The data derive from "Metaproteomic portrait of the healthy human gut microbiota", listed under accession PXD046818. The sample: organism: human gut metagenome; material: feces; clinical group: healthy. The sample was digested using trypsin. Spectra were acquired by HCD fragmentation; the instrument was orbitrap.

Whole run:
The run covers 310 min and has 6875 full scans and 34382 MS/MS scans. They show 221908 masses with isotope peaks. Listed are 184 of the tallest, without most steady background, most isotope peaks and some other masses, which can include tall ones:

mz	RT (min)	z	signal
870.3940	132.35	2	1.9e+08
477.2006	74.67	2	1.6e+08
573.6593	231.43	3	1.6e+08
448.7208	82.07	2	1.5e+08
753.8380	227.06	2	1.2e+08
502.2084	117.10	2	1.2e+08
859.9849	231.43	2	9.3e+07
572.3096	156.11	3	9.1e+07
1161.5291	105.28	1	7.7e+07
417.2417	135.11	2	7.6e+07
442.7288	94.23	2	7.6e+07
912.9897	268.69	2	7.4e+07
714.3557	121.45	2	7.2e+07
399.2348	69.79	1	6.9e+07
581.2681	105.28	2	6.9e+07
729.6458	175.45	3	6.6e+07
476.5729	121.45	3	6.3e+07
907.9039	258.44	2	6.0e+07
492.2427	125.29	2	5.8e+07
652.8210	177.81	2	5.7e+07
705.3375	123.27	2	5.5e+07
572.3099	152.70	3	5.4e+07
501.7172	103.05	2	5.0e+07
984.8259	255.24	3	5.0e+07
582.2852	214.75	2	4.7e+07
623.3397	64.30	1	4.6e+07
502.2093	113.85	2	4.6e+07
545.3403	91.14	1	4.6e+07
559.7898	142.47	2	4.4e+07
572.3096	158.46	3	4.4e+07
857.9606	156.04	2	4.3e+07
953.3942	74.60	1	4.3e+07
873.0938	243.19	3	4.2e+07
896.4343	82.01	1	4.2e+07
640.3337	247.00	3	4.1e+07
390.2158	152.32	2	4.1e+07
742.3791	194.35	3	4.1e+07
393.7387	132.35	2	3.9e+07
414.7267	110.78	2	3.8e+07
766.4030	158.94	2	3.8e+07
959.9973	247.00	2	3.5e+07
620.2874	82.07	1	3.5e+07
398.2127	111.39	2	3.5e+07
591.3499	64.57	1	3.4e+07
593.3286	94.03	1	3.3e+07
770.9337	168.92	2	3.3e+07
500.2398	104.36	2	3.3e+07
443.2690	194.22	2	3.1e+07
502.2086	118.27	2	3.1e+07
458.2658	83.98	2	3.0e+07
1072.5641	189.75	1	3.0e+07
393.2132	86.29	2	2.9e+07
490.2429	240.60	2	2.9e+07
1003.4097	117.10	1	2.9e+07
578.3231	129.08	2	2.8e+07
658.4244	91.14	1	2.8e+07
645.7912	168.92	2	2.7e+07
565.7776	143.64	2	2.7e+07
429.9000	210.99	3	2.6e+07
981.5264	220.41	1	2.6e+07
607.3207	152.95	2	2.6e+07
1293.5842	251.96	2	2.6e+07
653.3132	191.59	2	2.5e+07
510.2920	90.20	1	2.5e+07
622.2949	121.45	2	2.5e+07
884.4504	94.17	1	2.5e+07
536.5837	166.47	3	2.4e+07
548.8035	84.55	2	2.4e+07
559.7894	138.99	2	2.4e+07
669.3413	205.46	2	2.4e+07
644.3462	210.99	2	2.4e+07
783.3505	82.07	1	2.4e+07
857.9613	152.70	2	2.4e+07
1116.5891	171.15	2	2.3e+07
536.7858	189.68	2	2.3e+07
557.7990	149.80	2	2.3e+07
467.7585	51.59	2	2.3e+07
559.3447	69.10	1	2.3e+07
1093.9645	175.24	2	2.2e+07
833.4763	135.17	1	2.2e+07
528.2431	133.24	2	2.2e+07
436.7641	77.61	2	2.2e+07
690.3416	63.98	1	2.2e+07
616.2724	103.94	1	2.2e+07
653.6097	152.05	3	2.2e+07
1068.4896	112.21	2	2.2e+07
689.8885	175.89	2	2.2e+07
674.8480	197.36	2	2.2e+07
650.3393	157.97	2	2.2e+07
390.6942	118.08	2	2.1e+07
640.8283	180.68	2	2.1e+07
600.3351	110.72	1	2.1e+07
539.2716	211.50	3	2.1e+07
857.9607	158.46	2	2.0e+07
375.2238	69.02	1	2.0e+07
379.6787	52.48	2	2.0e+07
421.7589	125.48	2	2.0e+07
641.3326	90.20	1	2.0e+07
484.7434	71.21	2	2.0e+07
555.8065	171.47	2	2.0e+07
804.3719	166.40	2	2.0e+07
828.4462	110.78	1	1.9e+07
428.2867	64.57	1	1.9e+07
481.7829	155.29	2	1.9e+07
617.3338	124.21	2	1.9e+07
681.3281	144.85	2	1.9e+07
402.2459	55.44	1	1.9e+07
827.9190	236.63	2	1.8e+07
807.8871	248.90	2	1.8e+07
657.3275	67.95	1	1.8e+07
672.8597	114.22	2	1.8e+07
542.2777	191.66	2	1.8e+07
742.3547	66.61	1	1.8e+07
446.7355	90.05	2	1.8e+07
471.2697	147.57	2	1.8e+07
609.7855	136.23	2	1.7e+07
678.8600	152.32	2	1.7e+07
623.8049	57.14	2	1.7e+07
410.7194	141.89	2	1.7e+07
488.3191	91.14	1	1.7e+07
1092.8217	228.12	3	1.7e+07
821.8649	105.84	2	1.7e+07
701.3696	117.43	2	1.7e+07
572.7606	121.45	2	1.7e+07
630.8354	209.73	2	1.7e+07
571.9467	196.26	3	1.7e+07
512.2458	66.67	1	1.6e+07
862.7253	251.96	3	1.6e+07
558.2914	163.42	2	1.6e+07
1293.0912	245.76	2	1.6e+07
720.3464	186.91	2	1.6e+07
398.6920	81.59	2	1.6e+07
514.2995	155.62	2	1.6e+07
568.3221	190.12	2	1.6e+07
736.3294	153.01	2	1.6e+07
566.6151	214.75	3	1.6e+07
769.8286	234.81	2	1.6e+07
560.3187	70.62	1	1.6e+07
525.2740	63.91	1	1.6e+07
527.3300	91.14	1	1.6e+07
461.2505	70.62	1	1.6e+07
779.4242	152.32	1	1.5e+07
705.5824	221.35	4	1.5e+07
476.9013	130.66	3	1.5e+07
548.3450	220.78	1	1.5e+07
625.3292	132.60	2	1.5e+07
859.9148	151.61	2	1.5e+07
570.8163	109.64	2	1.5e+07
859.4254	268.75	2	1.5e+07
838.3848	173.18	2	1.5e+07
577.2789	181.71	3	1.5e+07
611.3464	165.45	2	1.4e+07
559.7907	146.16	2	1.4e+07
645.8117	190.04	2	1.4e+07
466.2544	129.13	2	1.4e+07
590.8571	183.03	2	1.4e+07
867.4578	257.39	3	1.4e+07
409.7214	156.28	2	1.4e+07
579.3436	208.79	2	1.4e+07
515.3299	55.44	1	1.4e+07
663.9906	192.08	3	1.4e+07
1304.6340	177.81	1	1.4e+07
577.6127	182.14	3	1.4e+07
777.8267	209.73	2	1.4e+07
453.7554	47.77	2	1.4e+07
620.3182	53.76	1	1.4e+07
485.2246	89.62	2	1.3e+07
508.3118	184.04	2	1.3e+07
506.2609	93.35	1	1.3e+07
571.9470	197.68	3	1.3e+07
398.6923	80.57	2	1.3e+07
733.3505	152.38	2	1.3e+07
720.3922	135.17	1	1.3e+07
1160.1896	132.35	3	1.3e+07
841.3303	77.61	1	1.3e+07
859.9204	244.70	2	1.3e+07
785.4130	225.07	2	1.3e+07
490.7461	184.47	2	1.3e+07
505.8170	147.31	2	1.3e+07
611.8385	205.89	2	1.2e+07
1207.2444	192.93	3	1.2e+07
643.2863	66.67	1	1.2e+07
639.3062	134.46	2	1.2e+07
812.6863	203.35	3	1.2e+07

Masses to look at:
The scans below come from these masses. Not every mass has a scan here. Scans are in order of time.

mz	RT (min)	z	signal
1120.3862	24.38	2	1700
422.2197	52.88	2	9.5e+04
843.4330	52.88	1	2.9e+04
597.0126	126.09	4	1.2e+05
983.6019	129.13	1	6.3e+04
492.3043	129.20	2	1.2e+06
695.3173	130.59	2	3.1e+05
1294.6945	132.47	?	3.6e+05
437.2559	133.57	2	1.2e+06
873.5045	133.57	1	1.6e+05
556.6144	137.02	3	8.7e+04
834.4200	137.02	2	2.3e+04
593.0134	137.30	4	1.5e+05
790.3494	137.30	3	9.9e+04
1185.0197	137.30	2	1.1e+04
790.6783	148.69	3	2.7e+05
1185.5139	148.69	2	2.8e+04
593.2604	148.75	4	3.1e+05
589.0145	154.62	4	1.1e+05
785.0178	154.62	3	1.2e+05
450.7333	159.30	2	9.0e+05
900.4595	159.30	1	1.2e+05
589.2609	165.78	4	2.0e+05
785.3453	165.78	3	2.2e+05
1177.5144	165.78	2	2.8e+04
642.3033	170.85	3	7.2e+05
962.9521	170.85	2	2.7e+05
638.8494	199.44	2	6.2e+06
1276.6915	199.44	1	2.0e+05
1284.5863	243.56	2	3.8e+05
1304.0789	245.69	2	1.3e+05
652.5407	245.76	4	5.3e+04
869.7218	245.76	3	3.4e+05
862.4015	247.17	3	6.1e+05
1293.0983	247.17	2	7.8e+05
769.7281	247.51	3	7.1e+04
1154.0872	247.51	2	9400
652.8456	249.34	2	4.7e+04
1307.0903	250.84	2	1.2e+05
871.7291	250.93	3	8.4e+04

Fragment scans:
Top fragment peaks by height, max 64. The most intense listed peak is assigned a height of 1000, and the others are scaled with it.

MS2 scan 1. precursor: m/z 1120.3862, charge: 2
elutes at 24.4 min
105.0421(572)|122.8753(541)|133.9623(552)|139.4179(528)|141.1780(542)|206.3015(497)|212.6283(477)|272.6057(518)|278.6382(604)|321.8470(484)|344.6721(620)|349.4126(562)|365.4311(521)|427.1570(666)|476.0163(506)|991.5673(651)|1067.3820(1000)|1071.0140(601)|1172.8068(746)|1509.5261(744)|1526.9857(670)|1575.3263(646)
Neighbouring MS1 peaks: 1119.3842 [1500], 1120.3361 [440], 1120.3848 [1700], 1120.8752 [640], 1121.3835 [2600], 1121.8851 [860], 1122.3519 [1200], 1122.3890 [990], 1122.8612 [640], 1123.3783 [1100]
Peptide matches: no confident match

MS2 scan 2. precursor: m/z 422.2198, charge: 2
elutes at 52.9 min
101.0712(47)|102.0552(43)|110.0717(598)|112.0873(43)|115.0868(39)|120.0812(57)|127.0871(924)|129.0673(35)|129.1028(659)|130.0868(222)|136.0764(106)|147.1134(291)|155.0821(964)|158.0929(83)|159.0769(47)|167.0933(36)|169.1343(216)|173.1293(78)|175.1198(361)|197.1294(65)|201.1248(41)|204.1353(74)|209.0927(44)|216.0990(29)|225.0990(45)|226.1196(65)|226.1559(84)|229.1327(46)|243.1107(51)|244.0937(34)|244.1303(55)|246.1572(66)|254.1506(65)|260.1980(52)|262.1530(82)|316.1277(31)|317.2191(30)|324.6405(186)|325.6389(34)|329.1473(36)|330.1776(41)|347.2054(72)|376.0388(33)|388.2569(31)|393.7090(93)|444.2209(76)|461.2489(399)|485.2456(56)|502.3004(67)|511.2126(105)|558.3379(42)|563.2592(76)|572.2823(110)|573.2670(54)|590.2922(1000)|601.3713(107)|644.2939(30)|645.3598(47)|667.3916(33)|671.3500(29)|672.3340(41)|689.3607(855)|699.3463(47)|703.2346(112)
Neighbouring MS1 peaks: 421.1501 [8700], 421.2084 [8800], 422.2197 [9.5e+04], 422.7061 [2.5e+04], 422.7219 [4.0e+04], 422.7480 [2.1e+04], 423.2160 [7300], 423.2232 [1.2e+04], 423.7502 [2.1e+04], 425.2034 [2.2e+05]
Peptide matches:
1. GPVENTAR (firm)
Fragment ions:
mz,ion
102.0552,imm(E)
112.0873,imm(R-NH3)
127.0871,a2
155.0821,b2
158.0929,y1-NH3
169.1343,int(PV-CO)
175.1198,y1
197.1294,int(PV)
216.0990,int(NT)
226.1559,a3
229.1327,y2-NH3
244.0937,int(EN)
246.1572,y2
254.1506,b3
330.1776,y3-NH3
347.2054,y3
393.7090,y7++
444.2209,y4-NH3
461.2489,y4
572.2823,y5-H2O
573.2670,y5-NH3
590.2922,y5
671.3500,y6-H2O
672.3340,y6-NH3
689.3607,y6

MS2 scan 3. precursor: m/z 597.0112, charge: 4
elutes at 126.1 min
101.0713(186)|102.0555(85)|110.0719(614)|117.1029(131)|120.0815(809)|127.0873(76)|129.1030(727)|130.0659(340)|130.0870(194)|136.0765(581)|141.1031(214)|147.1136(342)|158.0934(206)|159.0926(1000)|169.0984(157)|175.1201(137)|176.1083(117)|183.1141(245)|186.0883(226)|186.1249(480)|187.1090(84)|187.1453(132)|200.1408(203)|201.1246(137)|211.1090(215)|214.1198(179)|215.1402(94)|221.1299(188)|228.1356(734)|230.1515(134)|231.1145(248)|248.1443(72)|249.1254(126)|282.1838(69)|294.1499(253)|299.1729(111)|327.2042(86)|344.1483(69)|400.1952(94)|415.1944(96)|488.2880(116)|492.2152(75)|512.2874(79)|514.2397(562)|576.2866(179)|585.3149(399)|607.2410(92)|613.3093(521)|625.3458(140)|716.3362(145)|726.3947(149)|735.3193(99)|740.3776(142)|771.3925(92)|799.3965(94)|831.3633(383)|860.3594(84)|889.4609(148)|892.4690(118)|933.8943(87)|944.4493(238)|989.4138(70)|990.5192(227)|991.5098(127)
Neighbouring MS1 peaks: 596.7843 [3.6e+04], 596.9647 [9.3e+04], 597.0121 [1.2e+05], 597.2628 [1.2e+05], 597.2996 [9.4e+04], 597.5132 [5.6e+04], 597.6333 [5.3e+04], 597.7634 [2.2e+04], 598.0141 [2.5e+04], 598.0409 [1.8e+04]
Peptide matches:
1. INVQFNNGEHGFDNKDM(ox)DM(ox)K (tentative)
Fragment ions:
mz,ion
101.0713,imm(Q)
102.0555,imm(E)
110.0719,imm(H)
120.0815,imm(F)
129.1030,y1-H2O
130.0870,y1-NH3
147.1136,y1
200.1408,a2
211.1090,b2-NH3
228.1356,b2
230.1515,y2-CH4SO
294.1499,y2
327.2042,b3
492.2152,y4-CH4SO
607.2410,y5-CH4SO

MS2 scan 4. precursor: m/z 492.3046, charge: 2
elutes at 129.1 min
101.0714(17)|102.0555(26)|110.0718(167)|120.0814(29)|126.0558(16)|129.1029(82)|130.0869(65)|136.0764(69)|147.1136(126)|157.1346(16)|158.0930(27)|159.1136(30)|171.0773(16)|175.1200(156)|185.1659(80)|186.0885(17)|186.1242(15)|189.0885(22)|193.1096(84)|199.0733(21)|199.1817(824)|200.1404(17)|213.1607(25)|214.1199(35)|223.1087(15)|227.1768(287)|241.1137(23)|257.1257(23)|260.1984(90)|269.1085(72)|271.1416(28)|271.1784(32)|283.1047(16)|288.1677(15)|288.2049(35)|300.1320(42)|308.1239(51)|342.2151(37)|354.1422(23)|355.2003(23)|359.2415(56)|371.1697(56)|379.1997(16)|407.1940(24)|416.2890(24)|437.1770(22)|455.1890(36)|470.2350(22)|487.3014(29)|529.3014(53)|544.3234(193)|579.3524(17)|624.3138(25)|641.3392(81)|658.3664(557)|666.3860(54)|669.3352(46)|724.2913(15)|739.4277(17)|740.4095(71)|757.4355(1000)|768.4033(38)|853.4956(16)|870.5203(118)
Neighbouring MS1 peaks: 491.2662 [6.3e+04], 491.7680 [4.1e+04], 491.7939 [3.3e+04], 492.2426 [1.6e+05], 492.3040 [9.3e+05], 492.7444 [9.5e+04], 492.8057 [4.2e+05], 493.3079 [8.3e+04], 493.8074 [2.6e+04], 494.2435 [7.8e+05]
Peptide matches:
1. LIVNGQAIR (firm)
Fragment ions:
mz,ion
101.0714,imm(Q)
158.0930,y1-NH3
175.1200,y1
185.1659,int(IV-CO)
186.0885,int(GQ)
186.1242,int(VN-CO)
199.1817,a2
213.1607,int(IV)
214.1199,int(VN)
227.1768,b2
257.1257,int(GQA)
271.1416,int(VNG)
271.1784,y2-NH3
288.2049,y2
300.1320,int(NGQ)
342.2151,y3-NH3
359.2415,y3
371.1697,int(NGQA)
487.3014,y4
544.3234,y5
641.3392,y6-NH3
658.3664,y6
740.4095,y7-NH3
757.4355,y7
853.4956,y8-NH3
870.5203,y8

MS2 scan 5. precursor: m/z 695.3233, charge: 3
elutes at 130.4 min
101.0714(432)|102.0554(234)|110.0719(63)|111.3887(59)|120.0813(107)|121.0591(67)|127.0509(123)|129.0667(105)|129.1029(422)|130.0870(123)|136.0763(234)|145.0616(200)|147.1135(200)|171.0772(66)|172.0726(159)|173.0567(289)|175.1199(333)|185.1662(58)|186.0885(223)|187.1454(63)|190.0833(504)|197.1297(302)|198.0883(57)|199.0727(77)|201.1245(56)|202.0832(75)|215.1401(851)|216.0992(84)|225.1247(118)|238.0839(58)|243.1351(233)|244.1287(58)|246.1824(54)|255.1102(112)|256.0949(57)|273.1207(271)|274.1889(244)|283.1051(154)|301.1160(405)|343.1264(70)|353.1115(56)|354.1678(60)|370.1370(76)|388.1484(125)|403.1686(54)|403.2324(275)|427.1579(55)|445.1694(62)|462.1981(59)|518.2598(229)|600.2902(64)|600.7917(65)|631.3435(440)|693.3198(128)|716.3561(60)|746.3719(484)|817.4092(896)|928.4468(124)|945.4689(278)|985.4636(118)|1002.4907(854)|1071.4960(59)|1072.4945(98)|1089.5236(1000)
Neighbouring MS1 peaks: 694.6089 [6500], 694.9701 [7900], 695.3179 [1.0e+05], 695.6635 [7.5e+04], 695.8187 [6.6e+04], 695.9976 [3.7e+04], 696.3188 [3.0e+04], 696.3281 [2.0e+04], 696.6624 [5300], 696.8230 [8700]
Peptide matches: not identified

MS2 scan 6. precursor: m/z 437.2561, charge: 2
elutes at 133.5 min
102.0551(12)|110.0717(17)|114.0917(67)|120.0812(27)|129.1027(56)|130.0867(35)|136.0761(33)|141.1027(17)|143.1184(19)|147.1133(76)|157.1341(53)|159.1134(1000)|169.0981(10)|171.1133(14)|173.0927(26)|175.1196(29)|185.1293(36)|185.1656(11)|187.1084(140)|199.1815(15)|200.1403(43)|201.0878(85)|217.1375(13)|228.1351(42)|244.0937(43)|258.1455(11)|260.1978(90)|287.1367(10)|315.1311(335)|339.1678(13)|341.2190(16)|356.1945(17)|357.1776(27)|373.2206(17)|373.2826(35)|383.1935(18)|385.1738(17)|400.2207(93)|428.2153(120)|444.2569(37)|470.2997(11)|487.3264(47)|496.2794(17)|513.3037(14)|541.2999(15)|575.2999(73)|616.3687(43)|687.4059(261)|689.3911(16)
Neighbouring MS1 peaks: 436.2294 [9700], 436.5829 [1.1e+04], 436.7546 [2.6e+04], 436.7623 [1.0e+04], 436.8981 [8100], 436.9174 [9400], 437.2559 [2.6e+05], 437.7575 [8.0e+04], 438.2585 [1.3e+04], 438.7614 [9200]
Peptide matches:
1. SVAENILK (firm)
Fragment ions:
mz,ion
102.0551,imm(E)
129.1027,y1-H2O
130.0867,y1-NH3
143.1184,int(VA-CO)
147.1133,y1
159.1134,a2
169.0981,b2-H2O
171.1133,int(VA)
173.0927,int(AE-CO)
187.1084,b2
200.1403,int(NI-CO)
201.0878,int(AE)
228.1351,int(NI)
244.0937,int(EN)
258.1455,b3
260.1978,y2
315.1311,int(AEN)
339.1678,int(ENI-H2O)
341.2190,int(NIL)
357.1776,int(ENI)
373.2826,y3
428.2153,int(AENI)
470.2997,y4-NH3
487.3264,y4
616.3687,y5
687.4059,y6

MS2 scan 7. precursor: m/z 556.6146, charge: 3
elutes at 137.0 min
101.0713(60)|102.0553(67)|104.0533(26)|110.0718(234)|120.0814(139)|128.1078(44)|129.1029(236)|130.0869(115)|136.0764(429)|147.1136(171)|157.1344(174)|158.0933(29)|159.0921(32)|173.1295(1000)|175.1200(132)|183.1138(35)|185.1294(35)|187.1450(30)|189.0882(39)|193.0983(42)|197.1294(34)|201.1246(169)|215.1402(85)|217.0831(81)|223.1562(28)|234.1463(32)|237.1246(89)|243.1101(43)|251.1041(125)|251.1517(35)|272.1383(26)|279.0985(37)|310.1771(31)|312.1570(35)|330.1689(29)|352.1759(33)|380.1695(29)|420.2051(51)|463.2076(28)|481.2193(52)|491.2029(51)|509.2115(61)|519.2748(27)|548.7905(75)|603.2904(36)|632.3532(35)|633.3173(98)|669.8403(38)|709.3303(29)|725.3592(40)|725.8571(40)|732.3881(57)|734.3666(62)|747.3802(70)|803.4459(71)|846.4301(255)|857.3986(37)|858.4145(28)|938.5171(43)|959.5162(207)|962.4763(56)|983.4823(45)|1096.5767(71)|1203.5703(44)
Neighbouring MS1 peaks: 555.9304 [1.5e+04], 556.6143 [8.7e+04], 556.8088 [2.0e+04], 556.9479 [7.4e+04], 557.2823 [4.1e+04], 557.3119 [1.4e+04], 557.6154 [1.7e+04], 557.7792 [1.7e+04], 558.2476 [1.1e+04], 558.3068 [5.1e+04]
Peptide matches:
1. SIEGGQHLNVNVMNR (firm)
Fragment ions:
mz,ion
101.0713,imm(Q)
102.0553,imm(E)
104.0533,imm(M)
110.0718,imm(H)
158.0933,y1-NH3
173.1295,a2
175.1200,y1
183.1138,b2-H2O
201.1246,b2
223.1562,int(HL-CO)
243.1101,int(GGQ)
251.1517,int(HL)
272.1383,y2-NH3
312.1570,b3-H2O
330.1689,b3
380.1695,int(GGQH)
420.2051,y3
519.2748,y4
548.7905,y9++
633.3173,y5
669.8403,y12++
709.3303,b7
725.3592,y13-H2O++
725.8571,y13-NH3++
732.3881,y6
734.3666,y13++
846.4301,y7
959.5162,y8
1096.5767,y9

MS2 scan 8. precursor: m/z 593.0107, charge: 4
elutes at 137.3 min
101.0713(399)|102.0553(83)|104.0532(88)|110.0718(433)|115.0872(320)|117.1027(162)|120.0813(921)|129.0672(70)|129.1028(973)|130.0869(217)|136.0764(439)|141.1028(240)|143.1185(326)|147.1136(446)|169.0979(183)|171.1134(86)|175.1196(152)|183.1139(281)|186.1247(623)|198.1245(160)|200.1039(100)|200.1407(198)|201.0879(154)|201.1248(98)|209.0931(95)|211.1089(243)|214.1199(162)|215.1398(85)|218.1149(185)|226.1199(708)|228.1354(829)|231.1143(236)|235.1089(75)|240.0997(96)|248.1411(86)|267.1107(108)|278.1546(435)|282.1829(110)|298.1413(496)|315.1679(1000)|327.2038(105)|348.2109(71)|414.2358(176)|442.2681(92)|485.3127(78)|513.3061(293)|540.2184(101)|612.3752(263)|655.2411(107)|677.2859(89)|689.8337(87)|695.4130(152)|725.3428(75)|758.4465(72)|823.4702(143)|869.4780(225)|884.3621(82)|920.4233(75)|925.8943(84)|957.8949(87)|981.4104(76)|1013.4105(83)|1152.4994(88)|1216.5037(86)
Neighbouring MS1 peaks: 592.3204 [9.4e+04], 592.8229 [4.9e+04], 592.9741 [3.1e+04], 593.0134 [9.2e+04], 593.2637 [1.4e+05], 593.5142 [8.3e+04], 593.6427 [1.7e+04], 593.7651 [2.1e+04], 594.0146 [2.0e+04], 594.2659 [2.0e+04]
Peptide matches:
1. INVQFNNGEHGFDNKDM(ox)DMK (good)
Fragment ions:
mz,ion
101.0713,imm(Q)
102.0553,imm(E)
104.0532,imm(M)
110.0718,imm(H)
120.0813,imm(F)
129.1028,y1-H2O
130.0869,y1-NH3
147.1136,y1
200.1407,a2
211.1089,b2-NH3
228.1354,b2
278.1546,y2
327.2038,b3
540.2184,y4
655.2411,y5
677.2859,y11++
884.3621,y15++
925.8943,y16-CH4SO++
957.8949,y16++
1013.4105,y17-NH3++
1152.4994,y10-CH4SO
1216.5037,y10

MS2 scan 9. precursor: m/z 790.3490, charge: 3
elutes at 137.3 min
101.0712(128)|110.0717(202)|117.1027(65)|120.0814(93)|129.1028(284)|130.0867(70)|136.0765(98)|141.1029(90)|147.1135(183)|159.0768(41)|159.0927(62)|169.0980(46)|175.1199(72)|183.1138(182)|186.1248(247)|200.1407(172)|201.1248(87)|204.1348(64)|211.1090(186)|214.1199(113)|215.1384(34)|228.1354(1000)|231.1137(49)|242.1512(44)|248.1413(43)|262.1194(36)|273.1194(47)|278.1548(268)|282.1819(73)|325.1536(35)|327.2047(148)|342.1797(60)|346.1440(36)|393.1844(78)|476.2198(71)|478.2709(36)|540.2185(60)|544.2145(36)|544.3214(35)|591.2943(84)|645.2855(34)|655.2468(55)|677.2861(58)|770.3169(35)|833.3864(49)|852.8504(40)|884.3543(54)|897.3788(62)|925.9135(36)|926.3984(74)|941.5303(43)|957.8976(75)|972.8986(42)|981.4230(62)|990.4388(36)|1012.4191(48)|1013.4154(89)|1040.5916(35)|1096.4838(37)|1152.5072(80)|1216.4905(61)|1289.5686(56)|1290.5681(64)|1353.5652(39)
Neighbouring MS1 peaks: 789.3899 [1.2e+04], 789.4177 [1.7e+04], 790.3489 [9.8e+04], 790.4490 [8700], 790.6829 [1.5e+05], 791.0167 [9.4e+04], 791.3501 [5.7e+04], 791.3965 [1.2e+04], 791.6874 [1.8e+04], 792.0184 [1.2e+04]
Same neutral mass as scan 8, at another charge and at about the same time. Recurring here: that scan's b3, y1, y2, y4, y5, y11++, y15++ and y16++.
Peptide matches:
1. INVQFNNGEHGFDNKDM(ox)DMK (firm)
Fragment ions:
mz,ion
101.0712,imm(Q)
110.0717,imm(H)
120.0814,imm(F)
129.1028,y1-H2O
130.0867,y1-NH3
147.1135,y1
186.1248,int(NV-CO)
200.1407,a2
211.1090,b2-NH3
214.1199,int(NV)
228.1354,b2
262.1194,int(FN)
278.1548,y2
327.2047,b3
342.1797,int(NVQ)
393.1844,y3
476.2198,y4-CH4SO
540.2185,y4
645.2855,y11-CH4SO++
655.2468,y5
677.2861,y11++
770.3169,y13++
833.3864,y7-CH4SO
884.3543,y15++
897.3788,y7
957.8976,y16++
1012.4191,y8
1013.4154,y17-NH3++
1152.5072,y10-CH4SO
1289.5686,y11-CH4SO
1290.5681,y11-CH4SO iso1
1353.5652,y11

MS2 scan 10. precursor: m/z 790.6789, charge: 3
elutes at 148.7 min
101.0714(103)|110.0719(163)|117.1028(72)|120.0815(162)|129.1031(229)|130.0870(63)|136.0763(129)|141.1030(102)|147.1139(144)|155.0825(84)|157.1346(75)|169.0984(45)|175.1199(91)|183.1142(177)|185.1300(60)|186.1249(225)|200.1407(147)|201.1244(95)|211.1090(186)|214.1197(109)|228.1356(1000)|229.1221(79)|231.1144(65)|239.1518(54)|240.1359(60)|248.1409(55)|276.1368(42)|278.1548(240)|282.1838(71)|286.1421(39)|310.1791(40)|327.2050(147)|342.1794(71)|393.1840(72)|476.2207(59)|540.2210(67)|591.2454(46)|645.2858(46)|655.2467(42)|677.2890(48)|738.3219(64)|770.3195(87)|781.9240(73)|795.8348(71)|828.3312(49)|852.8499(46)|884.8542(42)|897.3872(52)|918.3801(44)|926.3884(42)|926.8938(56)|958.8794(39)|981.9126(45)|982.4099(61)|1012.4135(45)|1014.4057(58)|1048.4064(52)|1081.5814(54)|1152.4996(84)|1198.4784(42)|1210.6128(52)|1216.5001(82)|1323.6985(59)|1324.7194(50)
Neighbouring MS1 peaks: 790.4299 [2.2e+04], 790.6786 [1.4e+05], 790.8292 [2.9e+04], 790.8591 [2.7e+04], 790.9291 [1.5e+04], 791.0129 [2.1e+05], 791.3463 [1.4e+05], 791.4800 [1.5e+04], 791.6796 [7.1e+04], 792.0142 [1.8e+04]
Compared with scan 9, the neutral mass is about 0.99 Da heavier. Shared peaks include that scan's y2, y3, y4, y5, y7, y8, y11++ and y13++. Moved by the same mass, divided by the ion's charge: scan 9's y15++ to 884.8542.
Peptide matches:
1. INVQFNN(deam)GEHGFDNKDM(ox)DMK (good)
2. INVQFN(deam)NGEHGFDNKDM(ox)DMK (speculative)
The fragments leave the site open.
Fragment ions for the leading candidate:
mz,ion
101.0714,imm(Q)
110.0719,imm(H)
120.0815,imm(F)
129.1031,y1-H2O
130.0870,y1-NH3
147.1139,y1
186.1249,int(NV-CO)
200.1407,a2
211.1090,b2-NH3
214.1197,int(NV)
228.1356,b2
248.1409,int(QF-CO)
276.1368,int(QF)
278.1548,y2
310.1791,b3-NH3
327.2050,b3
342.1794,int(NVQ)
393.1840,y3
476.2207,y4-CH4SO
540.2210,y4
591.2454,y5-CH4SO
645.2858,y11-CH4SO++
655.2467,y5
677.2890,y11++
738.3219,y13-CH4SO++
770.3195,y13++
852.8499,y15-CH4SO++
884.8542,y15++
897.3872,y7
1012.4135,y8
1152.4996,y10-CH4SO
1216.5001,y10

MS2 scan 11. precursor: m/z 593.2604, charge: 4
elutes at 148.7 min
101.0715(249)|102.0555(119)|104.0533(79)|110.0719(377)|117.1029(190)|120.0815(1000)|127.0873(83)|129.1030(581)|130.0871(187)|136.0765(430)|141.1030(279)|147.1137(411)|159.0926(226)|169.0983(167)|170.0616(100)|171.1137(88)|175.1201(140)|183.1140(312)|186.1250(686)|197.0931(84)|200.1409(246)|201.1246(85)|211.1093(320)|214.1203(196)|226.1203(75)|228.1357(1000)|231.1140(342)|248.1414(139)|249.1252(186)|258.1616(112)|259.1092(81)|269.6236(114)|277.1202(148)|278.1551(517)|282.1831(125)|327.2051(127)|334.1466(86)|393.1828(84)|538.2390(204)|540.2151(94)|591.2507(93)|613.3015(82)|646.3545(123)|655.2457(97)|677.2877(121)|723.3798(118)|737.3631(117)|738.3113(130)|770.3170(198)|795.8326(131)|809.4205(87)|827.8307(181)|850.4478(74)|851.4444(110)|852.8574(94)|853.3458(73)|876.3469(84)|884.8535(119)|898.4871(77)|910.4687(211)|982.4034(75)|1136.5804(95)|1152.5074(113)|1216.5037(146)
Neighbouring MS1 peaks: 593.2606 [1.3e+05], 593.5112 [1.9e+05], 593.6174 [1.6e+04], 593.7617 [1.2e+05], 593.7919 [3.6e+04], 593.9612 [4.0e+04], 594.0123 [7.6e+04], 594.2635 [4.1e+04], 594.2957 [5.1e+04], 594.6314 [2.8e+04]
Same neutral mass as scan 10, in a different charge state and at about the same time. Shared peaks include that scan's y2, y3, y4, y5, y10, y11++, y13++ and y15++.
Peptide matches:
1. INVQFNN(deam)GEHGFDNKDM(ox)DMK (firm)
Fragment ions:
mz,ion
101.0715,imm(Q)
102.0555,imm(E)
104.0533,imm(M)
110.0719,imm(H)
120.0815,imm(F)
129.1030,y1-H2O
130.0871,y1-NH3
147.1137,y1
186.1250,int(NV-CO)
197.0931,y3++
200.1409,a2
211.1093,b2-NH3
214.1203,int(NV)
228.1357,b2
278.1551,y2
327.2051,b3
393.1828,y3
540.2151,y4
591.2507,y5-CH4SO
655.2457,y5
677.2877,y11++
770.3170,y13++
795.8326,y14-CH4SO++
827.8307,y14++
852.8574,y15-CH4SO++
876.3469,y15-NH3++
884.8535,y15++
1152.5074,y10-CH4SO
1216.5037,y10

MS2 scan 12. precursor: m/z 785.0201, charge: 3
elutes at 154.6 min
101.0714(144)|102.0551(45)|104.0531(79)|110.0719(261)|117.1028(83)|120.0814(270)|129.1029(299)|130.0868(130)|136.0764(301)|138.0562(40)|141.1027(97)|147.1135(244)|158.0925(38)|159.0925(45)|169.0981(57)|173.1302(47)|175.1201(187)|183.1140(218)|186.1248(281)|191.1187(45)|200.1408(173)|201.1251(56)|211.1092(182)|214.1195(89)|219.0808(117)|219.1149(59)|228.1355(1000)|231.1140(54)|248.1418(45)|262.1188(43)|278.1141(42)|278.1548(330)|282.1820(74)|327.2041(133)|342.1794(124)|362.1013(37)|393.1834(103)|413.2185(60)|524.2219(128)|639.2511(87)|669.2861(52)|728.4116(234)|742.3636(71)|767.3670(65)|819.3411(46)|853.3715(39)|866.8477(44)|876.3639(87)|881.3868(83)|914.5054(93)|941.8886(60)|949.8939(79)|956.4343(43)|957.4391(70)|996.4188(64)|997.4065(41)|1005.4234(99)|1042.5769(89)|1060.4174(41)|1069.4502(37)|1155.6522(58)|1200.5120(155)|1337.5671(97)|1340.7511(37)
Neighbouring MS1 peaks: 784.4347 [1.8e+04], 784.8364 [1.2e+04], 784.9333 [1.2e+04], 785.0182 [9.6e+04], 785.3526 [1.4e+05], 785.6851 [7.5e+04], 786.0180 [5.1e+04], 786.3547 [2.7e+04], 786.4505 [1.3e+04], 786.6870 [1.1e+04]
Compared with scan 8, the neutral mass is about 15.98 Da lighter. Recurring here: that scan's b2, b3, y1 and y2. Shifted by that mass, divided by the ion's charge: that scan's y5 to 639.2511, y10 to 1200.5120, y11++ to 669.2861, y15++ to 876.3639, y16++ to 949.8939.
Peptide matches:
1. INVQFNNGEHGFDNKDMDMK (firm)
Fragment ions:
mz,ion
101.0714,imm(Q)
102.0551,imm(E)
104.0531,imm(M)
110.0719,imm(H)
120.0814,imm(F)
129.1029,y1-H2O
130.0868,y1-NH3
147.1135,y1
186.1248,int(NV-CO)
200.1408,a2
211.1092,b2-NH3
214.1195,int(NV)
228.1355,b2
262.1188,int(FN)
278.1548,y2
327.2041,b3
342.1794,int(NVQ)
362.1013,int(DMD)
393.1834,y3
524.2219,y4
639.2511,y5
669.2861,y11++
819.3411,y14++
876.3639,y15++
881.3868,y7
949.8939,y16++
996.4188,y8
1005.4234,y17-NH3++
1200.5120,y10
1337.5671,y11

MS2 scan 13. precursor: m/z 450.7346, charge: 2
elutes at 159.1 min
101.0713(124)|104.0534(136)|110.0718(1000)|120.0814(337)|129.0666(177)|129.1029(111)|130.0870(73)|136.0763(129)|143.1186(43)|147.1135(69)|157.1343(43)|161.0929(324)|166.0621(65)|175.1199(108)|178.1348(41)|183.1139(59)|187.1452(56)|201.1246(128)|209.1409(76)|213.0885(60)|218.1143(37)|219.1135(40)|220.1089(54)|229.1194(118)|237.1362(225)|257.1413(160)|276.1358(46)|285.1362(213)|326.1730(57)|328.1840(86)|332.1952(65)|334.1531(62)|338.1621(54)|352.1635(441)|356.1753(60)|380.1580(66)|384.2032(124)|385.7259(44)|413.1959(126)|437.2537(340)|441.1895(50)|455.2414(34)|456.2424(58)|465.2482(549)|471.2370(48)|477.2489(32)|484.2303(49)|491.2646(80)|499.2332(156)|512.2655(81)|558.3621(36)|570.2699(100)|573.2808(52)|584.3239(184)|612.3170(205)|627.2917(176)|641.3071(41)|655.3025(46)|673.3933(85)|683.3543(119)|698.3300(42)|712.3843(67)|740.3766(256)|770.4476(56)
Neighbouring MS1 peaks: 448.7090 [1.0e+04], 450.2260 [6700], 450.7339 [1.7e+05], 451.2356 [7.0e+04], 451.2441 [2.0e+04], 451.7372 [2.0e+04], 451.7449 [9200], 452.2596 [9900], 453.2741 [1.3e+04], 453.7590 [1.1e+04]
Peptide matches:
1. LDVHFAGAA (firm)
Fragment ions:
mz,ion
110.0718,imm(H)
120.0814,imm(F)
161.0929,y2
201.1246,a2
218.1143,y3
229.1194,b2
276.1358,int(FAG)
352.1635,int(DVH)
356.1753,int(HFA)
384.2032,int(VHF)
413.1959,int(HFAG)
437.2537,a4
455.2414,int(VHFA)
465.2482,b4
499.2332,int(DVHF)
573.2808,y6
584.3239,a5
612.3170,b5
683.3543,b6
712.3843,a7
740.3766,b7

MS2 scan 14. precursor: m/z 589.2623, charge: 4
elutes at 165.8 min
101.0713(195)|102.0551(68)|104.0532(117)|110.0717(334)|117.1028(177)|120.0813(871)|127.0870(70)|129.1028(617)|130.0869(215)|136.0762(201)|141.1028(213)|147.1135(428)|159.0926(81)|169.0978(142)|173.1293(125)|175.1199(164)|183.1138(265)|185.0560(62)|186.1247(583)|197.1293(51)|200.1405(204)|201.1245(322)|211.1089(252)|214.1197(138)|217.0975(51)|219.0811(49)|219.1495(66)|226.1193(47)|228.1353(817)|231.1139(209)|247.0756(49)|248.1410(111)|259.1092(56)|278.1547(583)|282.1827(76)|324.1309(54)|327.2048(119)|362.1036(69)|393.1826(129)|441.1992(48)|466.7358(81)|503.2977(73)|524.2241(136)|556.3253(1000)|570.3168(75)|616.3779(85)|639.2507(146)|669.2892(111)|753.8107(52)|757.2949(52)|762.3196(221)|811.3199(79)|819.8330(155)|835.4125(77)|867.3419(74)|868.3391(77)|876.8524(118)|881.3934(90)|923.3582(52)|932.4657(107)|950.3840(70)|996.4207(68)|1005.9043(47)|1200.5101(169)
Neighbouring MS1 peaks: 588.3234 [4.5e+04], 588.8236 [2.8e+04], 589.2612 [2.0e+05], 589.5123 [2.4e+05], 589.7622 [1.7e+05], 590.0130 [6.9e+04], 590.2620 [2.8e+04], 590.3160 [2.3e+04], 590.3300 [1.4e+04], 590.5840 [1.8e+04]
Relative to scan 12, this peptide measures about 0.98 Da heavier. Shared peaks include that scan's y2, y3, y4, y5, y7, y8, y10 and y11++. Shifted by that mass, divided by the ion's charge: scan 12's y14++ to 819.8330, y15++ to 876.8524, y16++ to 950.3840.
Peptide matches:
1. INVQFNN(deam)GEHGFDNKDMDMK (firm)
Fragment ions:
mz,ion
101.0713,imm(Q)
102.0551,imm(E)
104.0532,imm(M)
110.0717,imm(H)
120.0813,imm(F)
129.1028,y1-H2O
130.0869,y1-NH3
147.1135,y1
186.1247,int(NV-CO)
200.1405,a2
211.1089,b2-NH3
214.1197,int(NV)
219.0811,int(DM-CO)
228.1353,b2
247.0756,int(DM)
278.1547,y2
324.1309,int(GEH)
327.2048,b3
362.1036,int(DMD)
393.1826,y3
441.1992,y7++
524.2241,y4
639.2507,y5
669.2892,y11++
753.8107,y13-NH3++
762.3196,y13++
811.3199,y14-NH3++
819.8330,y14++
868.3391,y15-NH3++
876.8524,y15++
881.3934,y7
950.3840,y16++
996.4207,y8
1005.9043,y17-NH3++
1200.5101,y10

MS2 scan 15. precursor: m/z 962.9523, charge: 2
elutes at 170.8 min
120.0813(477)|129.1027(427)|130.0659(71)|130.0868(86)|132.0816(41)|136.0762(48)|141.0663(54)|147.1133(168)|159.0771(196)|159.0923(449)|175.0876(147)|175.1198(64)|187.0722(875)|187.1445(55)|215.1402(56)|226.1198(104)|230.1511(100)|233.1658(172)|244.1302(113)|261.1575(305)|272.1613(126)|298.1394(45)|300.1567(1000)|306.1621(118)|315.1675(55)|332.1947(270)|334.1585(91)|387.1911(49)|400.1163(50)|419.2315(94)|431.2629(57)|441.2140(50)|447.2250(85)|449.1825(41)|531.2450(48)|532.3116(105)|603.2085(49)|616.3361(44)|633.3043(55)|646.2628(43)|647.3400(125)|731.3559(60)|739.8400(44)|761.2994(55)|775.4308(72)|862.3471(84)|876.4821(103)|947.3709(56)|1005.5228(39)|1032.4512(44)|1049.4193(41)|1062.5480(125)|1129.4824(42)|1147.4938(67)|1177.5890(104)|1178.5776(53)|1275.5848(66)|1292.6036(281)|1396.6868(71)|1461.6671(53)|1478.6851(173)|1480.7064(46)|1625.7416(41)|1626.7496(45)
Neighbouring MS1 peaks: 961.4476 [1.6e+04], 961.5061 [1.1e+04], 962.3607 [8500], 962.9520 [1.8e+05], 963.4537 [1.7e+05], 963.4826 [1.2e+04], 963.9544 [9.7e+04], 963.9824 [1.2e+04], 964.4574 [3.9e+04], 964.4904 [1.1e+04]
Peptide matches:
1. GELFWDN(deam)GETKDTVANK (firm)
Fragment ions:
mz,ion
120.0813,imm(F)
129.1027,y1-H2O
130.0868,y1-NH3
147.1133,y1
159.0771,a2
159.0923,imm(W)
187.0722,b2
230.1511,int(TK)
244.1302,y2-NH3
261.1575,y2
272.1613,a3
300.1567,b3
306.1621,int(FW-CO)
315.1675,y3-NH3
332.1947,y3
334.1585,int(FW)
387.1911,int(DTVA)
419.2315,a4
431.2629,y4
447.2250,b4
449.1825,int(FWD)
532.3116,y5
633.3043,b5
647.3400,y6
739.8400,y13++
775.4308,y7
876.4821,y8
1005.5228,y9
1049.4193,b9
1062.5480,y10
1275.5848,y12-NH3
1292.6036,y12
1461.6671,y13-NH3
1478.6851,y13
1625.7416,y14
1626.7496,y14 iso1

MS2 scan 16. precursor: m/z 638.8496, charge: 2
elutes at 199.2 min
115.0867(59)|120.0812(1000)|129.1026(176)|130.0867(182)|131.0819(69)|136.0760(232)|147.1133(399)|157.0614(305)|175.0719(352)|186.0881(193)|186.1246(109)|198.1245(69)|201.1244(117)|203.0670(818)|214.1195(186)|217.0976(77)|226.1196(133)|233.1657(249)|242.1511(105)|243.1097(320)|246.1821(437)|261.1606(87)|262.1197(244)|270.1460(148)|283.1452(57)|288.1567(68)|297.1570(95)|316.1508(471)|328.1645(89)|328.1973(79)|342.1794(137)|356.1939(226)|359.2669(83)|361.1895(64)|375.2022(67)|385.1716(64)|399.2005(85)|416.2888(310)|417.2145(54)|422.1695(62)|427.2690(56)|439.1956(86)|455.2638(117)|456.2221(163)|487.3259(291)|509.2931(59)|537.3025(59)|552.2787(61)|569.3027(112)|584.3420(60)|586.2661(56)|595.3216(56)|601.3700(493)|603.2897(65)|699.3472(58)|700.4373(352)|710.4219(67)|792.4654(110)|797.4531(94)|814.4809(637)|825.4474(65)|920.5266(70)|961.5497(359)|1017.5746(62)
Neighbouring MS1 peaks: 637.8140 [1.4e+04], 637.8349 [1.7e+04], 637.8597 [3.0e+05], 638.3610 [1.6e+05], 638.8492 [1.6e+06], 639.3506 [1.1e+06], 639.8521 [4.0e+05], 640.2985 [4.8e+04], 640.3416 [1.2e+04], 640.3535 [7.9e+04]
Peptide matches:
1. SDLFNVNAGIVK (firm)
Fragment ions:
mz,ion
120.0812,imm(F)
129.1026,y1-H2O
130.0867,y1-NH3
147.1133,y1
175.0719,a2
186.0881,int(NA)
186.1246,int(NV-CO)
203.0670,b2
214.1195,int(NV)
233.1657,int(LF-CO)
242.1511,int(AGI)
243.1097,int(NAG)
246.1821,y2
261.1606,int(LF)
262.1197,int(FN)
288.1567,a3
316.1508,b3
328.1645,int(NVN)
342.1794,int(VNAG)
356.1939,int(NAGI)
359.2669,y3
361.1895,int(FNV)
375.2022,int(LFN)
399.2005,int(NVNA)
416.2888,y4
487.3259,y5
584.3420,y6-NH3
601.3700,y6
700.4373,y7
797.4531,y8-NH3
814.4809,y8
961.5497,y9
Apparently also in the isolation window: SGLPQAALNYIK (2+, m/z 637.86): y4 537.3025, y7 792.4654, y8 920.5266, y9 1017.5746

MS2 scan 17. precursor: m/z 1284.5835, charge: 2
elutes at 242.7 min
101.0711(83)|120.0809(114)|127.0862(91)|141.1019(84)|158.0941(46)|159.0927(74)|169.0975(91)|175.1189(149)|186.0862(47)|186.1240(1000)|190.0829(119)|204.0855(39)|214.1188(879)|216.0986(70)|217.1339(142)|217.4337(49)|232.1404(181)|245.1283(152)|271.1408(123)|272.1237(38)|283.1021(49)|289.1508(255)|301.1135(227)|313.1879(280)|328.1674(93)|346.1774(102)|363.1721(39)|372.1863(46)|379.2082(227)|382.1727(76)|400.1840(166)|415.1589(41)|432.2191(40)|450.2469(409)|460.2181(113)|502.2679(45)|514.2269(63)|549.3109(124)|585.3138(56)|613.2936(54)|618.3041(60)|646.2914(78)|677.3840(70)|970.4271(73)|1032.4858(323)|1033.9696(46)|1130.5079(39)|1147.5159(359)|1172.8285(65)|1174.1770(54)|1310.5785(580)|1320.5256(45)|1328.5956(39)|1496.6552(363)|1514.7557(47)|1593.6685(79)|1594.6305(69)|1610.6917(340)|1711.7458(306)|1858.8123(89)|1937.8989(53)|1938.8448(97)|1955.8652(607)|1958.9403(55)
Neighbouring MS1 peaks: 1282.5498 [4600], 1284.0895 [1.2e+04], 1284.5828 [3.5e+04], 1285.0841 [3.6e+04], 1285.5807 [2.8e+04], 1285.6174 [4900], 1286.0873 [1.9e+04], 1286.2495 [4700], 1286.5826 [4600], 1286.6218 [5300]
Peptide matches:
1. NVVDGQPFTNWYDN(-nh3)GSNQVAFGR (speculative)
2. NVVDGQPFTNWYDNGSN(-nh3)QVAFGR (speculative)
The fragments leave the site open.
Fragment ions for the leading candidate:
mz,ion
101.0711,imm(Q)
120.0809,imm(F)
158.0941,y1-NH3
159.0927,imm(W)
175.1189,y1
186.0862,int(GQ)
186.1240,a2
214.1188,b2
216.0986,int(TN)
217.1339,int(PF-CO)
232.1404,y2
245.1283,int(PF)
272.1237,int(VDG)
301.1135,int(DGQ)
313.1879,b3
328.1674,int(PFT-H2O)
346.1774,int(PFT)
379.2082,y3
400.1840,int(VDGQ)
450.2469,y4
460.2181,int(PFTN)
549.3109,y5
613.2936,b6
1032.4858,y10
1147.5159,y11
1310.5785,y12
1496.6552,y13
1593.6685,y14-NH3
1610.6917,y14
1711.7458,y15
1858.8123,y16
1938.8448,y17-NH3
1955.8652,y17

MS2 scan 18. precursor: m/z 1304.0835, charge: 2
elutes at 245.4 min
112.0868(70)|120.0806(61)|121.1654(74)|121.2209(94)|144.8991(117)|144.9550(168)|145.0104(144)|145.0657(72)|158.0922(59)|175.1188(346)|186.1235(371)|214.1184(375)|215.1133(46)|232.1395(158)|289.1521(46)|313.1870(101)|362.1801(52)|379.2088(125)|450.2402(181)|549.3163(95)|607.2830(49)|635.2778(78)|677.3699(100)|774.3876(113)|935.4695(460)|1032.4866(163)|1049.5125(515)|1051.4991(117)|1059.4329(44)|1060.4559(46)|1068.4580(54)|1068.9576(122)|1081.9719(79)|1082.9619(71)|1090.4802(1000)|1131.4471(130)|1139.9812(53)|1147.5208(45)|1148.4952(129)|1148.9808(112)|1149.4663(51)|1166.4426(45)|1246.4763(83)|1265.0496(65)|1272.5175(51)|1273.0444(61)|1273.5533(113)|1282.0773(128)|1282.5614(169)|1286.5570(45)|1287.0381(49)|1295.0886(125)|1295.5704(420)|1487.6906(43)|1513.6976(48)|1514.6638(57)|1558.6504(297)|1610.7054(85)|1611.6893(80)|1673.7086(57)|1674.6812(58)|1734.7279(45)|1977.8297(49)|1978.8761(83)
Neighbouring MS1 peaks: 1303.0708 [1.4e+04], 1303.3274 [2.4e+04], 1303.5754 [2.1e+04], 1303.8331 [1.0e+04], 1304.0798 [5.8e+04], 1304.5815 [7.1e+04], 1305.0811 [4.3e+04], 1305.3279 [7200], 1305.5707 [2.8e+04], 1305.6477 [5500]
Peptide matches:
1. NVVDGQPFTNWYDNGSNQVAFGR plus a sodium ion in place of a proton (+21.982 Da), site not determined (good)
Fragment ions:
mz,ion
112.0868,imm(R-NH3)
120.0806,imm(F)
158.0922,y1-NH3
175.1188,y1
186.1235,a2
214.1184,b2
215.1133,y2-NH3
232.1395,y2
313.1870,b3
362.1801,y3-NH3
379.2088,y3
450.2402,y4
549.3163,y5
607.2830,a6
635.2778,b6
677.3699,y6
774.3876,y7-NH3
935.4695,y9
1032.4866,y10-NH3
1049.5125,y10
1147.5208,y11-NH3
1295.0886,precursor-H2O++
1295.5704,precursor-NH3++
1513.6976,y13
1558.6504,b13
1610.7054,y14-NH3

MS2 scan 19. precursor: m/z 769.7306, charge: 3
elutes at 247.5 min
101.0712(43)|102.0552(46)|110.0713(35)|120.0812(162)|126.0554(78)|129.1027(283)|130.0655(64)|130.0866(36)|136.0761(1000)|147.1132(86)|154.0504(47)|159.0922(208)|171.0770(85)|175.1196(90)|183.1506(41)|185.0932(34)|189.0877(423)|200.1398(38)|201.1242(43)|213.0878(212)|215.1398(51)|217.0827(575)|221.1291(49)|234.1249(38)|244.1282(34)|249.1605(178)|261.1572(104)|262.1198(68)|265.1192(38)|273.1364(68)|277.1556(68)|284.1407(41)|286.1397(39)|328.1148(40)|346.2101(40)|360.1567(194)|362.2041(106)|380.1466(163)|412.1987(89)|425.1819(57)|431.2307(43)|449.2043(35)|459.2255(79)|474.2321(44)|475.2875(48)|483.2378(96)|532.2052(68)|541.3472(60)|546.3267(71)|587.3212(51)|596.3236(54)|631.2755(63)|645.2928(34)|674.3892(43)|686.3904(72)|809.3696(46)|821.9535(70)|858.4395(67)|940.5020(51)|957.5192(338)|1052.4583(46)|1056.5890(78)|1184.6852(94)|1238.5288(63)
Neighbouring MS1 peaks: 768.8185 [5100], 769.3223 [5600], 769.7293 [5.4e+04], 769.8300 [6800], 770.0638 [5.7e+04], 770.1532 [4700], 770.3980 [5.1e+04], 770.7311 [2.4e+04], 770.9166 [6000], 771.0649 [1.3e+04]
Peptide matches:
1. SEYLGDPDFVKVPWQALTNK (firm)
Fragment ions:
mz,ion
101.0712,imm(Q)
102.0552,imm(E)
120.0812,imm(F)
129.1027,y1-H2O
130.0866,y1-NH3
136.0761,imm(Y)
147.1132,y1
159.0922,imm(W)
185.0932,int(DP-CO)
189.0877,a2
213.0878,int(DP)
215.1398,int(LT)
217.0827,b2
244.1282,y2-NH3
249.1605,int(YL-CO)
261.1572,y2
277.1556,int(YL)
284.1407,int(PW)
286.1397,int(LGD)
328.1148,int(DPD)
360.1567,int(PDF)
362.2041,y3
380.1466,b3
412.1987,int(PWQ)
449.2043,int(YLGD)
459.2255,int(PDFV)
475.2875,y4
483.2378,int(PWQA)
546.3267,y5
587.3212,int(PDFVK)
596.3236,int(PWQAL)
674.3892,y6
686.3904,int(PDFVKV)
821.9535,y14++
957.5192,y8
1056.5890,y9
1184.6852,y10

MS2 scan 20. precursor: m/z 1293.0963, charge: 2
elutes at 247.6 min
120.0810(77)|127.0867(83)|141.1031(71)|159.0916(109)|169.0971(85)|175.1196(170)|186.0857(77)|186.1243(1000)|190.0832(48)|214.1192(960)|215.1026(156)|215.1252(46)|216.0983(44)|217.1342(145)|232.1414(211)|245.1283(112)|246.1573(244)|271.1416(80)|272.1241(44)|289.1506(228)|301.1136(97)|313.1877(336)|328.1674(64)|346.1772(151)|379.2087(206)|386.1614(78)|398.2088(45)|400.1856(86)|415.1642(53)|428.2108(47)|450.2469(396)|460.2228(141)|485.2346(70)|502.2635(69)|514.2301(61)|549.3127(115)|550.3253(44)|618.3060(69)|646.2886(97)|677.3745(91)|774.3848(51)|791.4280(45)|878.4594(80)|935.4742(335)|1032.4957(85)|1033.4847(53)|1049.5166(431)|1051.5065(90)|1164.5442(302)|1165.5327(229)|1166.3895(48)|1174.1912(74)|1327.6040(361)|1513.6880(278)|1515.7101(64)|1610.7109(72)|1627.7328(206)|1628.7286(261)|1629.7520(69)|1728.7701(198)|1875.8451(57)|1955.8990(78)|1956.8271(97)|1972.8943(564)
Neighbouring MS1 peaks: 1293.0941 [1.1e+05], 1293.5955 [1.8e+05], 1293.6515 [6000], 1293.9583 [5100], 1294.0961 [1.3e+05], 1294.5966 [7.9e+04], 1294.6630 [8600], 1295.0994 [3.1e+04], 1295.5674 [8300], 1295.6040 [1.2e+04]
Against scan 18, the neutral mass is about 21.97 Da lighter. The peaks in common include that scan's y2, y3, y4, y5, y6, y9, y10 and y13.
Peptide matches:
1. NVVDGQPFTNWYDNGSNQVAFGR (firm)
Fragment ions:
mz,ion
120.0810,imm(F)
159.0916,imm(W)
175.1196,y1
186.0857,int(GQ)
186.1243,a2
214.1192,b2
215.1026,int(VD)
215.1252,b2 iso1
216.0983,int(TN)
217.1342,int(PF-CO)
232.1414,y2
245.1283,int(PF)
272.1241,int(VDG)
301.1136,int(DGQ)
313.1877,b3
328.1674,int(PFT-H2O)
346.1772,int(PFT)
379.2087,y3
400.1856,int(VDGQ)
428.2108,b4
450.2469,y4
460.2228,int(PFTN)
485.2346,b5
549.3127,y5
677.3745,y6
774.3848,y7-NH3
791.4280,y7
878.4594,y8
935.4742,y9
1032.4957,y10-NH3
1049.5166,y10
1164.5442,y11
1327.6040,y12
1513.6880,y13
1610.7109,y14-NH3
1627.7328,y14
1628.7286,y14 iso1
1728.7701,y15
1875.8451,y16
1972.8943,y17

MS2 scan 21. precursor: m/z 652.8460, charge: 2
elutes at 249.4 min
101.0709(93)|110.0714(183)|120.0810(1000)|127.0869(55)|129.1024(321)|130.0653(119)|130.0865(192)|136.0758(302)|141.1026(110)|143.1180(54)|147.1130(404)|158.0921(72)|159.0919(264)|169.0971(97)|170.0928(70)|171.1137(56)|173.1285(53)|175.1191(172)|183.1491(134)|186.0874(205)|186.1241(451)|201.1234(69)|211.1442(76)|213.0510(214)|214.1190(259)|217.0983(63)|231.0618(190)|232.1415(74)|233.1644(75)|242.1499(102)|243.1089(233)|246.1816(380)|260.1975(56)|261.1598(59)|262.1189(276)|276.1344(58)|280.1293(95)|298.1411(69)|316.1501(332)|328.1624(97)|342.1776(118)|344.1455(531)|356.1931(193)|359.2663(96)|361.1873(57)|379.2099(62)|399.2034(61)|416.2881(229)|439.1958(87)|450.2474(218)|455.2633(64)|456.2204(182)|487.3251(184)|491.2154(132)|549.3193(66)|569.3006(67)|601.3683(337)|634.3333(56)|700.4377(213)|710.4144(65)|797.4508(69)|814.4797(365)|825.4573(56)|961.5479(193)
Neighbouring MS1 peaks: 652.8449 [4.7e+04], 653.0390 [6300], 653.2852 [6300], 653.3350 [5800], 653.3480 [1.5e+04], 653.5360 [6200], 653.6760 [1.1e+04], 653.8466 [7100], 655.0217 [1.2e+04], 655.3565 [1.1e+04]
Compared with scan 16, the neutral mass is about 27.99 Da heavier. The peaks in common include scan 16's y2, y3, y4, y5, y6, y7, y8 and y9. Shifted by that mass: that scan's b2 to 231.0618, b3 to 344.1455.
Peptide matches:
1. (fo)-SDLFNVNAGIVK (good)
2. S(fo)DLFNVNAGIVK (speculative)
The fragments leave the site open.
Fragment ions for the leading candidate:
mz,ion
120.0810,imm(F)
129.1024,y1-H2O
130.0865,y1-NH3
143.1180,int(GI-CO)
147.1130,y1
158.0921,int(NA-CO)
171.1137,int(GI)
186.0874,int(NA)
186.1241,int(NV-CO)
213.0510,b2-H2O
214.1190,int(NV)
231.0618,b2
233.1644,int(LF-CO)
242.1499,int(AGI)
243.1089,int(NAG)
246.1816,y2
261.1598,int(LF)
262.1189,int(FN)
316.1501,a3
328.1624,int(NVN)
342.1776,int(VNAG)
344.1455,b3
356.1931,int(NAGI)
359.2663,y3
361.1873,int(FNV)
416.2881,y4
487.3251,y5
491.2154,b4
601.3683,y6
700.4377,y7
797.4508,y8-NH3
814.4797,y8
961.5479,y9

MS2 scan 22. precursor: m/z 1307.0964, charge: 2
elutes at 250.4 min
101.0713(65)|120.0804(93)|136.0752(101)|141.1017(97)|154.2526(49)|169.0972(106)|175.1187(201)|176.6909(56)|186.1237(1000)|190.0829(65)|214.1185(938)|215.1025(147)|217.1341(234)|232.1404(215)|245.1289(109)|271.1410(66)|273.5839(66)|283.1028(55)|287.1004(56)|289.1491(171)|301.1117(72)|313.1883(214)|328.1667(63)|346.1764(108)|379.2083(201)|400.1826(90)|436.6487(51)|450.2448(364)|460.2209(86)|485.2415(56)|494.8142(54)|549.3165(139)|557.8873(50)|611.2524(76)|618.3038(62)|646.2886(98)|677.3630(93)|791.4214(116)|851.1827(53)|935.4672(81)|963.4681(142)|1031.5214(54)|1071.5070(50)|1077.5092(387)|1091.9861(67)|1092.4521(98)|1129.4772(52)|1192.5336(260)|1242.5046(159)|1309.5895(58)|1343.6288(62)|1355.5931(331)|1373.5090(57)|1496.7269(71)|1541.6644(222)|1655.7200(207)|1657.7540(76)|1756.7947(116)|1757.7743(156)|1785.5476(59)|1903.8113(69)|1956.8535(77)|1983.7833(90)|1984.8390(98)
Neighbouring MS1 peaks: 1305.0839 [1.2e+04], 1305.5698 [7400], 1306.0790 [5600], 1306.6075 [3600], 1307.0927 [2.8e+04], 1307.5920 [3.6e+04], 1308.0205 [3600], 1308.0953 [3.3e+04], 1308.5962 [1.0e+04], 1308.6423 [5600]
Against scan 20, this peptide measures about 28.00 Da heavier. The peaks in common include that scan's b5, y1, y2, y3, y4, y5, y6 and y7. Moved by the same mass: scan 20's y9 to 963.4681, y10 to 1077.5092, y11 to 1192.5336, y12 to 1355.5931, y13 to 1541.6644.
Peptide matches:
1. NVVDGQPFTNWYDNGS(fo)NQVAFGR (good)
Fragment ions:
mz,ion
101.0713,imm(Q)
120.0804,imm(F)
136.0752,imm(Y)
175.1187,y1
186.1237,a2
214.1185,b2
215.1025,int(VD)
217.1341,int(PF-CO)
232.1404,y2
245.1289,int(PF)
287.1004,int(DNG)
301.1117,int(DGQ)
313.1883,b3
328.1667,int(PFT-H2O)
346.1764,int(PFT)
379.2083,y3
400.1826,int(VDGQ)
450.2448,y4
460.2209,int(PFTN)
485.2415,b5
549.3165,y5
677.3630,y6
791.4214,y7
963.4681,y9
1077.5092,y10
1192.5336,y11
1355.5931,y12
1541.6644,y13
1655.7200,y14
1756.7947,y15
1903.8113,y16

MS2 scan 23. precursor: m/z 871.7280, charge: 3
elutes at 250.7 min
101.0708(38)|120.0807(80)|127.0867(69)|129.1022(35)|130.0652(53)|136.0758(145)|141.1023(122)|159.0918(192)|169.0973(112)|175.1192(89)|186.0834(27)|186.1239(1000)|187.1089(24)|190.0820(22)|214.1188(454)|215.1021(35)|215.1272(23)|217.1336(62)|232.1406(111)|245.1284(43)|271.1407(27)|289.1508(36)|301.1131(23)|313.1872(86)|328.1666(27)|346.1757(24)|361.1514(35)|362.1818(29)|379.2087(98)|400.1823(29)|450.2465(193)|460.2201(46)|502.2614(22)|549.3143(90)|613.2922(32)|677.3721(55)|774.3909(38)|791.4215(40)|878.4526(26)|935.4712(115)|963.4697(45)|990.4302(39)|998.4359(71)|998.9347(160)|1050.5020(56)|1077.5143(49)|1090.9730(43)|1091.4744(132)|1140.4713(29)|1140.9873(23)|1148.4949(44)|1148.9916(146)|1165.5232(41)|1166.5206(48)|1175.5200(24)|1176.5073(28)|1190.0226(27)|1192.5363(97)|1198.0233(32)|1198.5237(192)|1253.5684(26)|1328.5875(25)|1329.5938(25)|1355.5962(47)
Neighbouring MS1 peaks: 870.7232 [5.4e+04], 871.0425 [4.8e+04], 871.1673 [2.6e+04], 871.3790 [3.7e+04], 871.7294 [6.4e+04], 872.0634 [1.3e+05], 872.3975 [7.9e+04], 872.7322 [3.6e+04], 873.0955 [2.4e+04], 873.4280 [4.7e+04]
Same neutral mass as scan 22, at another charge and at about the same time. Recurring here: that scan's y4, y5, y6, y7, y9, y10, y11 and y12.
Peptide matches:
1. NVVDGQPFTNWYDNGS(fo)NQVAFGR (tentative)
Fragment ions:
mz,ion
101.0708,imm(Q)
120.0807,imm(F)
136.0758,imm(Y)
159.0918,imm(W)
175.1192,y1
186.1239,a2
187.1089,int(VD-CO)
214.1188,b2
215.1021,int(VD)
217.1336,int(PF-CO)
232.1406,y2
245.1284,int(PF)
301.1131,int(DGQ)
313.1872,b3
328.1666,int(PFT-H2O)
346.1757,int(PFT)
362.1818,y3-NH3
379.2087,y3
400.1823,int(VDGQ)
450.2465,y4
460.2201,int(PFTN)
549.3143,y5
613.2922,b6
677.3721,y6
774.3909,y7-NH3
791.4215,y7
963.4697,y9
1077.5143,y10
1192.5363,y11
1355.5962,y12

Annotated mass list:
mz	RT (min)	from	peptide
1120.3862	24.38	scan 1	unassigned
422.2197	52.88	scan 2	GPVENTAR
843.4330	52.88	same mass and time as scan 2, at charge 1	GPVENTAR
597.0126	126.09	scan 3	INVQFNNGEHGFDNKDM(ox)DM(ox)K (uncertain)
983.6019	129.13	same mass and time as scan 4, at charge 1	LIVNGQAIR
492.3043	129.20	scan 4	LIVNGQAIR
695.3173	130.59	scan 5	unassigned
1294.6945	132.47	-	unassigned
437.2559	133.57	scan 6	SVAENILK
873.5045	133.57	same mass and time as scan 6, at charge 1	SVAENILK
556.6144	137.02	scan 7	SIEGGQHLNVNVMNR
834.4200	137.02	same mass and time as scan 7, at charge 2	SIEGGQHLNVNVMNR
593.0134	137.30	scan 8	INVQFNNGEHGFDNKDM(ox)DMK
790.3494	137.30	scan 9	INVQFNNGEHGFDNKDM(ox)DMK
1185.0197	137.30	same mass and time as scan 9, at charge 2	INVQFNNGEHGFDNKDM(ox)DMK
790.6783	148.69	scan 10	INVQFNN(deam)GEHGFDNKDM(ox)DMK (site uncertain)
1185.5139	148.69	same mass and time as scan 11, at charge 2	INVQFNN(deam)GEHGFDNKDM(ox)DMK
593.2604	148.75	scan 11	INVQFNN(deam)GEHGFDNKDM(ox)DMK
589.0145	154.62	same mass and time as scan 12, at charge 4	INVQFNNGEHGFDNKDMDMK
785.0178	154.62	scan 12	INVQFNNGEHGFDNKDMDMK
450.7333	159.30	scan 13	LDVHFAGAA
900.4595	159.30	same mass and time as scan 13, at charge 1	LDVHFAGAA
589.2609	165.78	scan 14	INVQFNN(deam)GEHGFDNKDMDMK
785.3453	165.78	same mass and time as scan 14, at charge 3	INVQFNN(deam)GEHGFDNKDMDMK
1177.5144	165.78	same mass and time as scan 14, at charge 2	INVQFNN(deam)GEHGFDNKDMDMK
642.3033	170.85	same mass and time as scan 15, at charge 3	GELFWDN(deam)GETKDTVANK
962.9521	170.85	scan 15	GELFWDN(deam)GETKDTVANK
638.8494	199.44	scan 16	SDLFNVNAGIVK
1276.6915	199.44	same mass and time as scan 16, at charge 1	SDLFNVNAGIVK
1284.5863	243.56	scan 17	NVVDGQPFTNWYDN(-nh3)GSNQVAFGR (only a guess)
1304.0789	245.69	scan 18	NVVDGQPFTNWYDNGSNQVAFGR, carrying a sodium ion in place of a proton (+21.982 Da) at an undetermined site
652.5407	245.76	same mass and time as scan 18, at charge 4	NVVDGQPFTNWYDNGSNQVAFGR, carrying a sodium ion in place of a proton (+21.982 Da) at an undetermined site
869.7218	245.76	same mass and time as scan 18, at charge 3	NVVDGQPFTNWYDNGSNQVAFGR plus a sodium ion in place of a proton (+21.982 Da), site not determined
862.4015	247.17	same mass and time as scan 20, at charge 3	NVVDGQPFTNWYDNGSNQVAFGR
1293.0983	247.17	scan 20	NVVDGQPFTNWYDNGSNQVAFGR
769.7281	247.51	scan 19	SEYLGDPDFVKVPWQALTNK
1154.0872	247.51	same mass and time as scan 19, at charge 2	SEYLGDPDFVKVPWQALTNK
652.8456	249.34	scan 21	(fo)-SDLFNVNAGIVK (site uncertain)
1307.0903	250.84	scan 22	NVVDGQPFTNWYDNGS(fo)NQVAFGR
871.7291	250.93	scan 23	NVVDGQPFTNWYDNGS(fo)NQVAFGR (uncertain)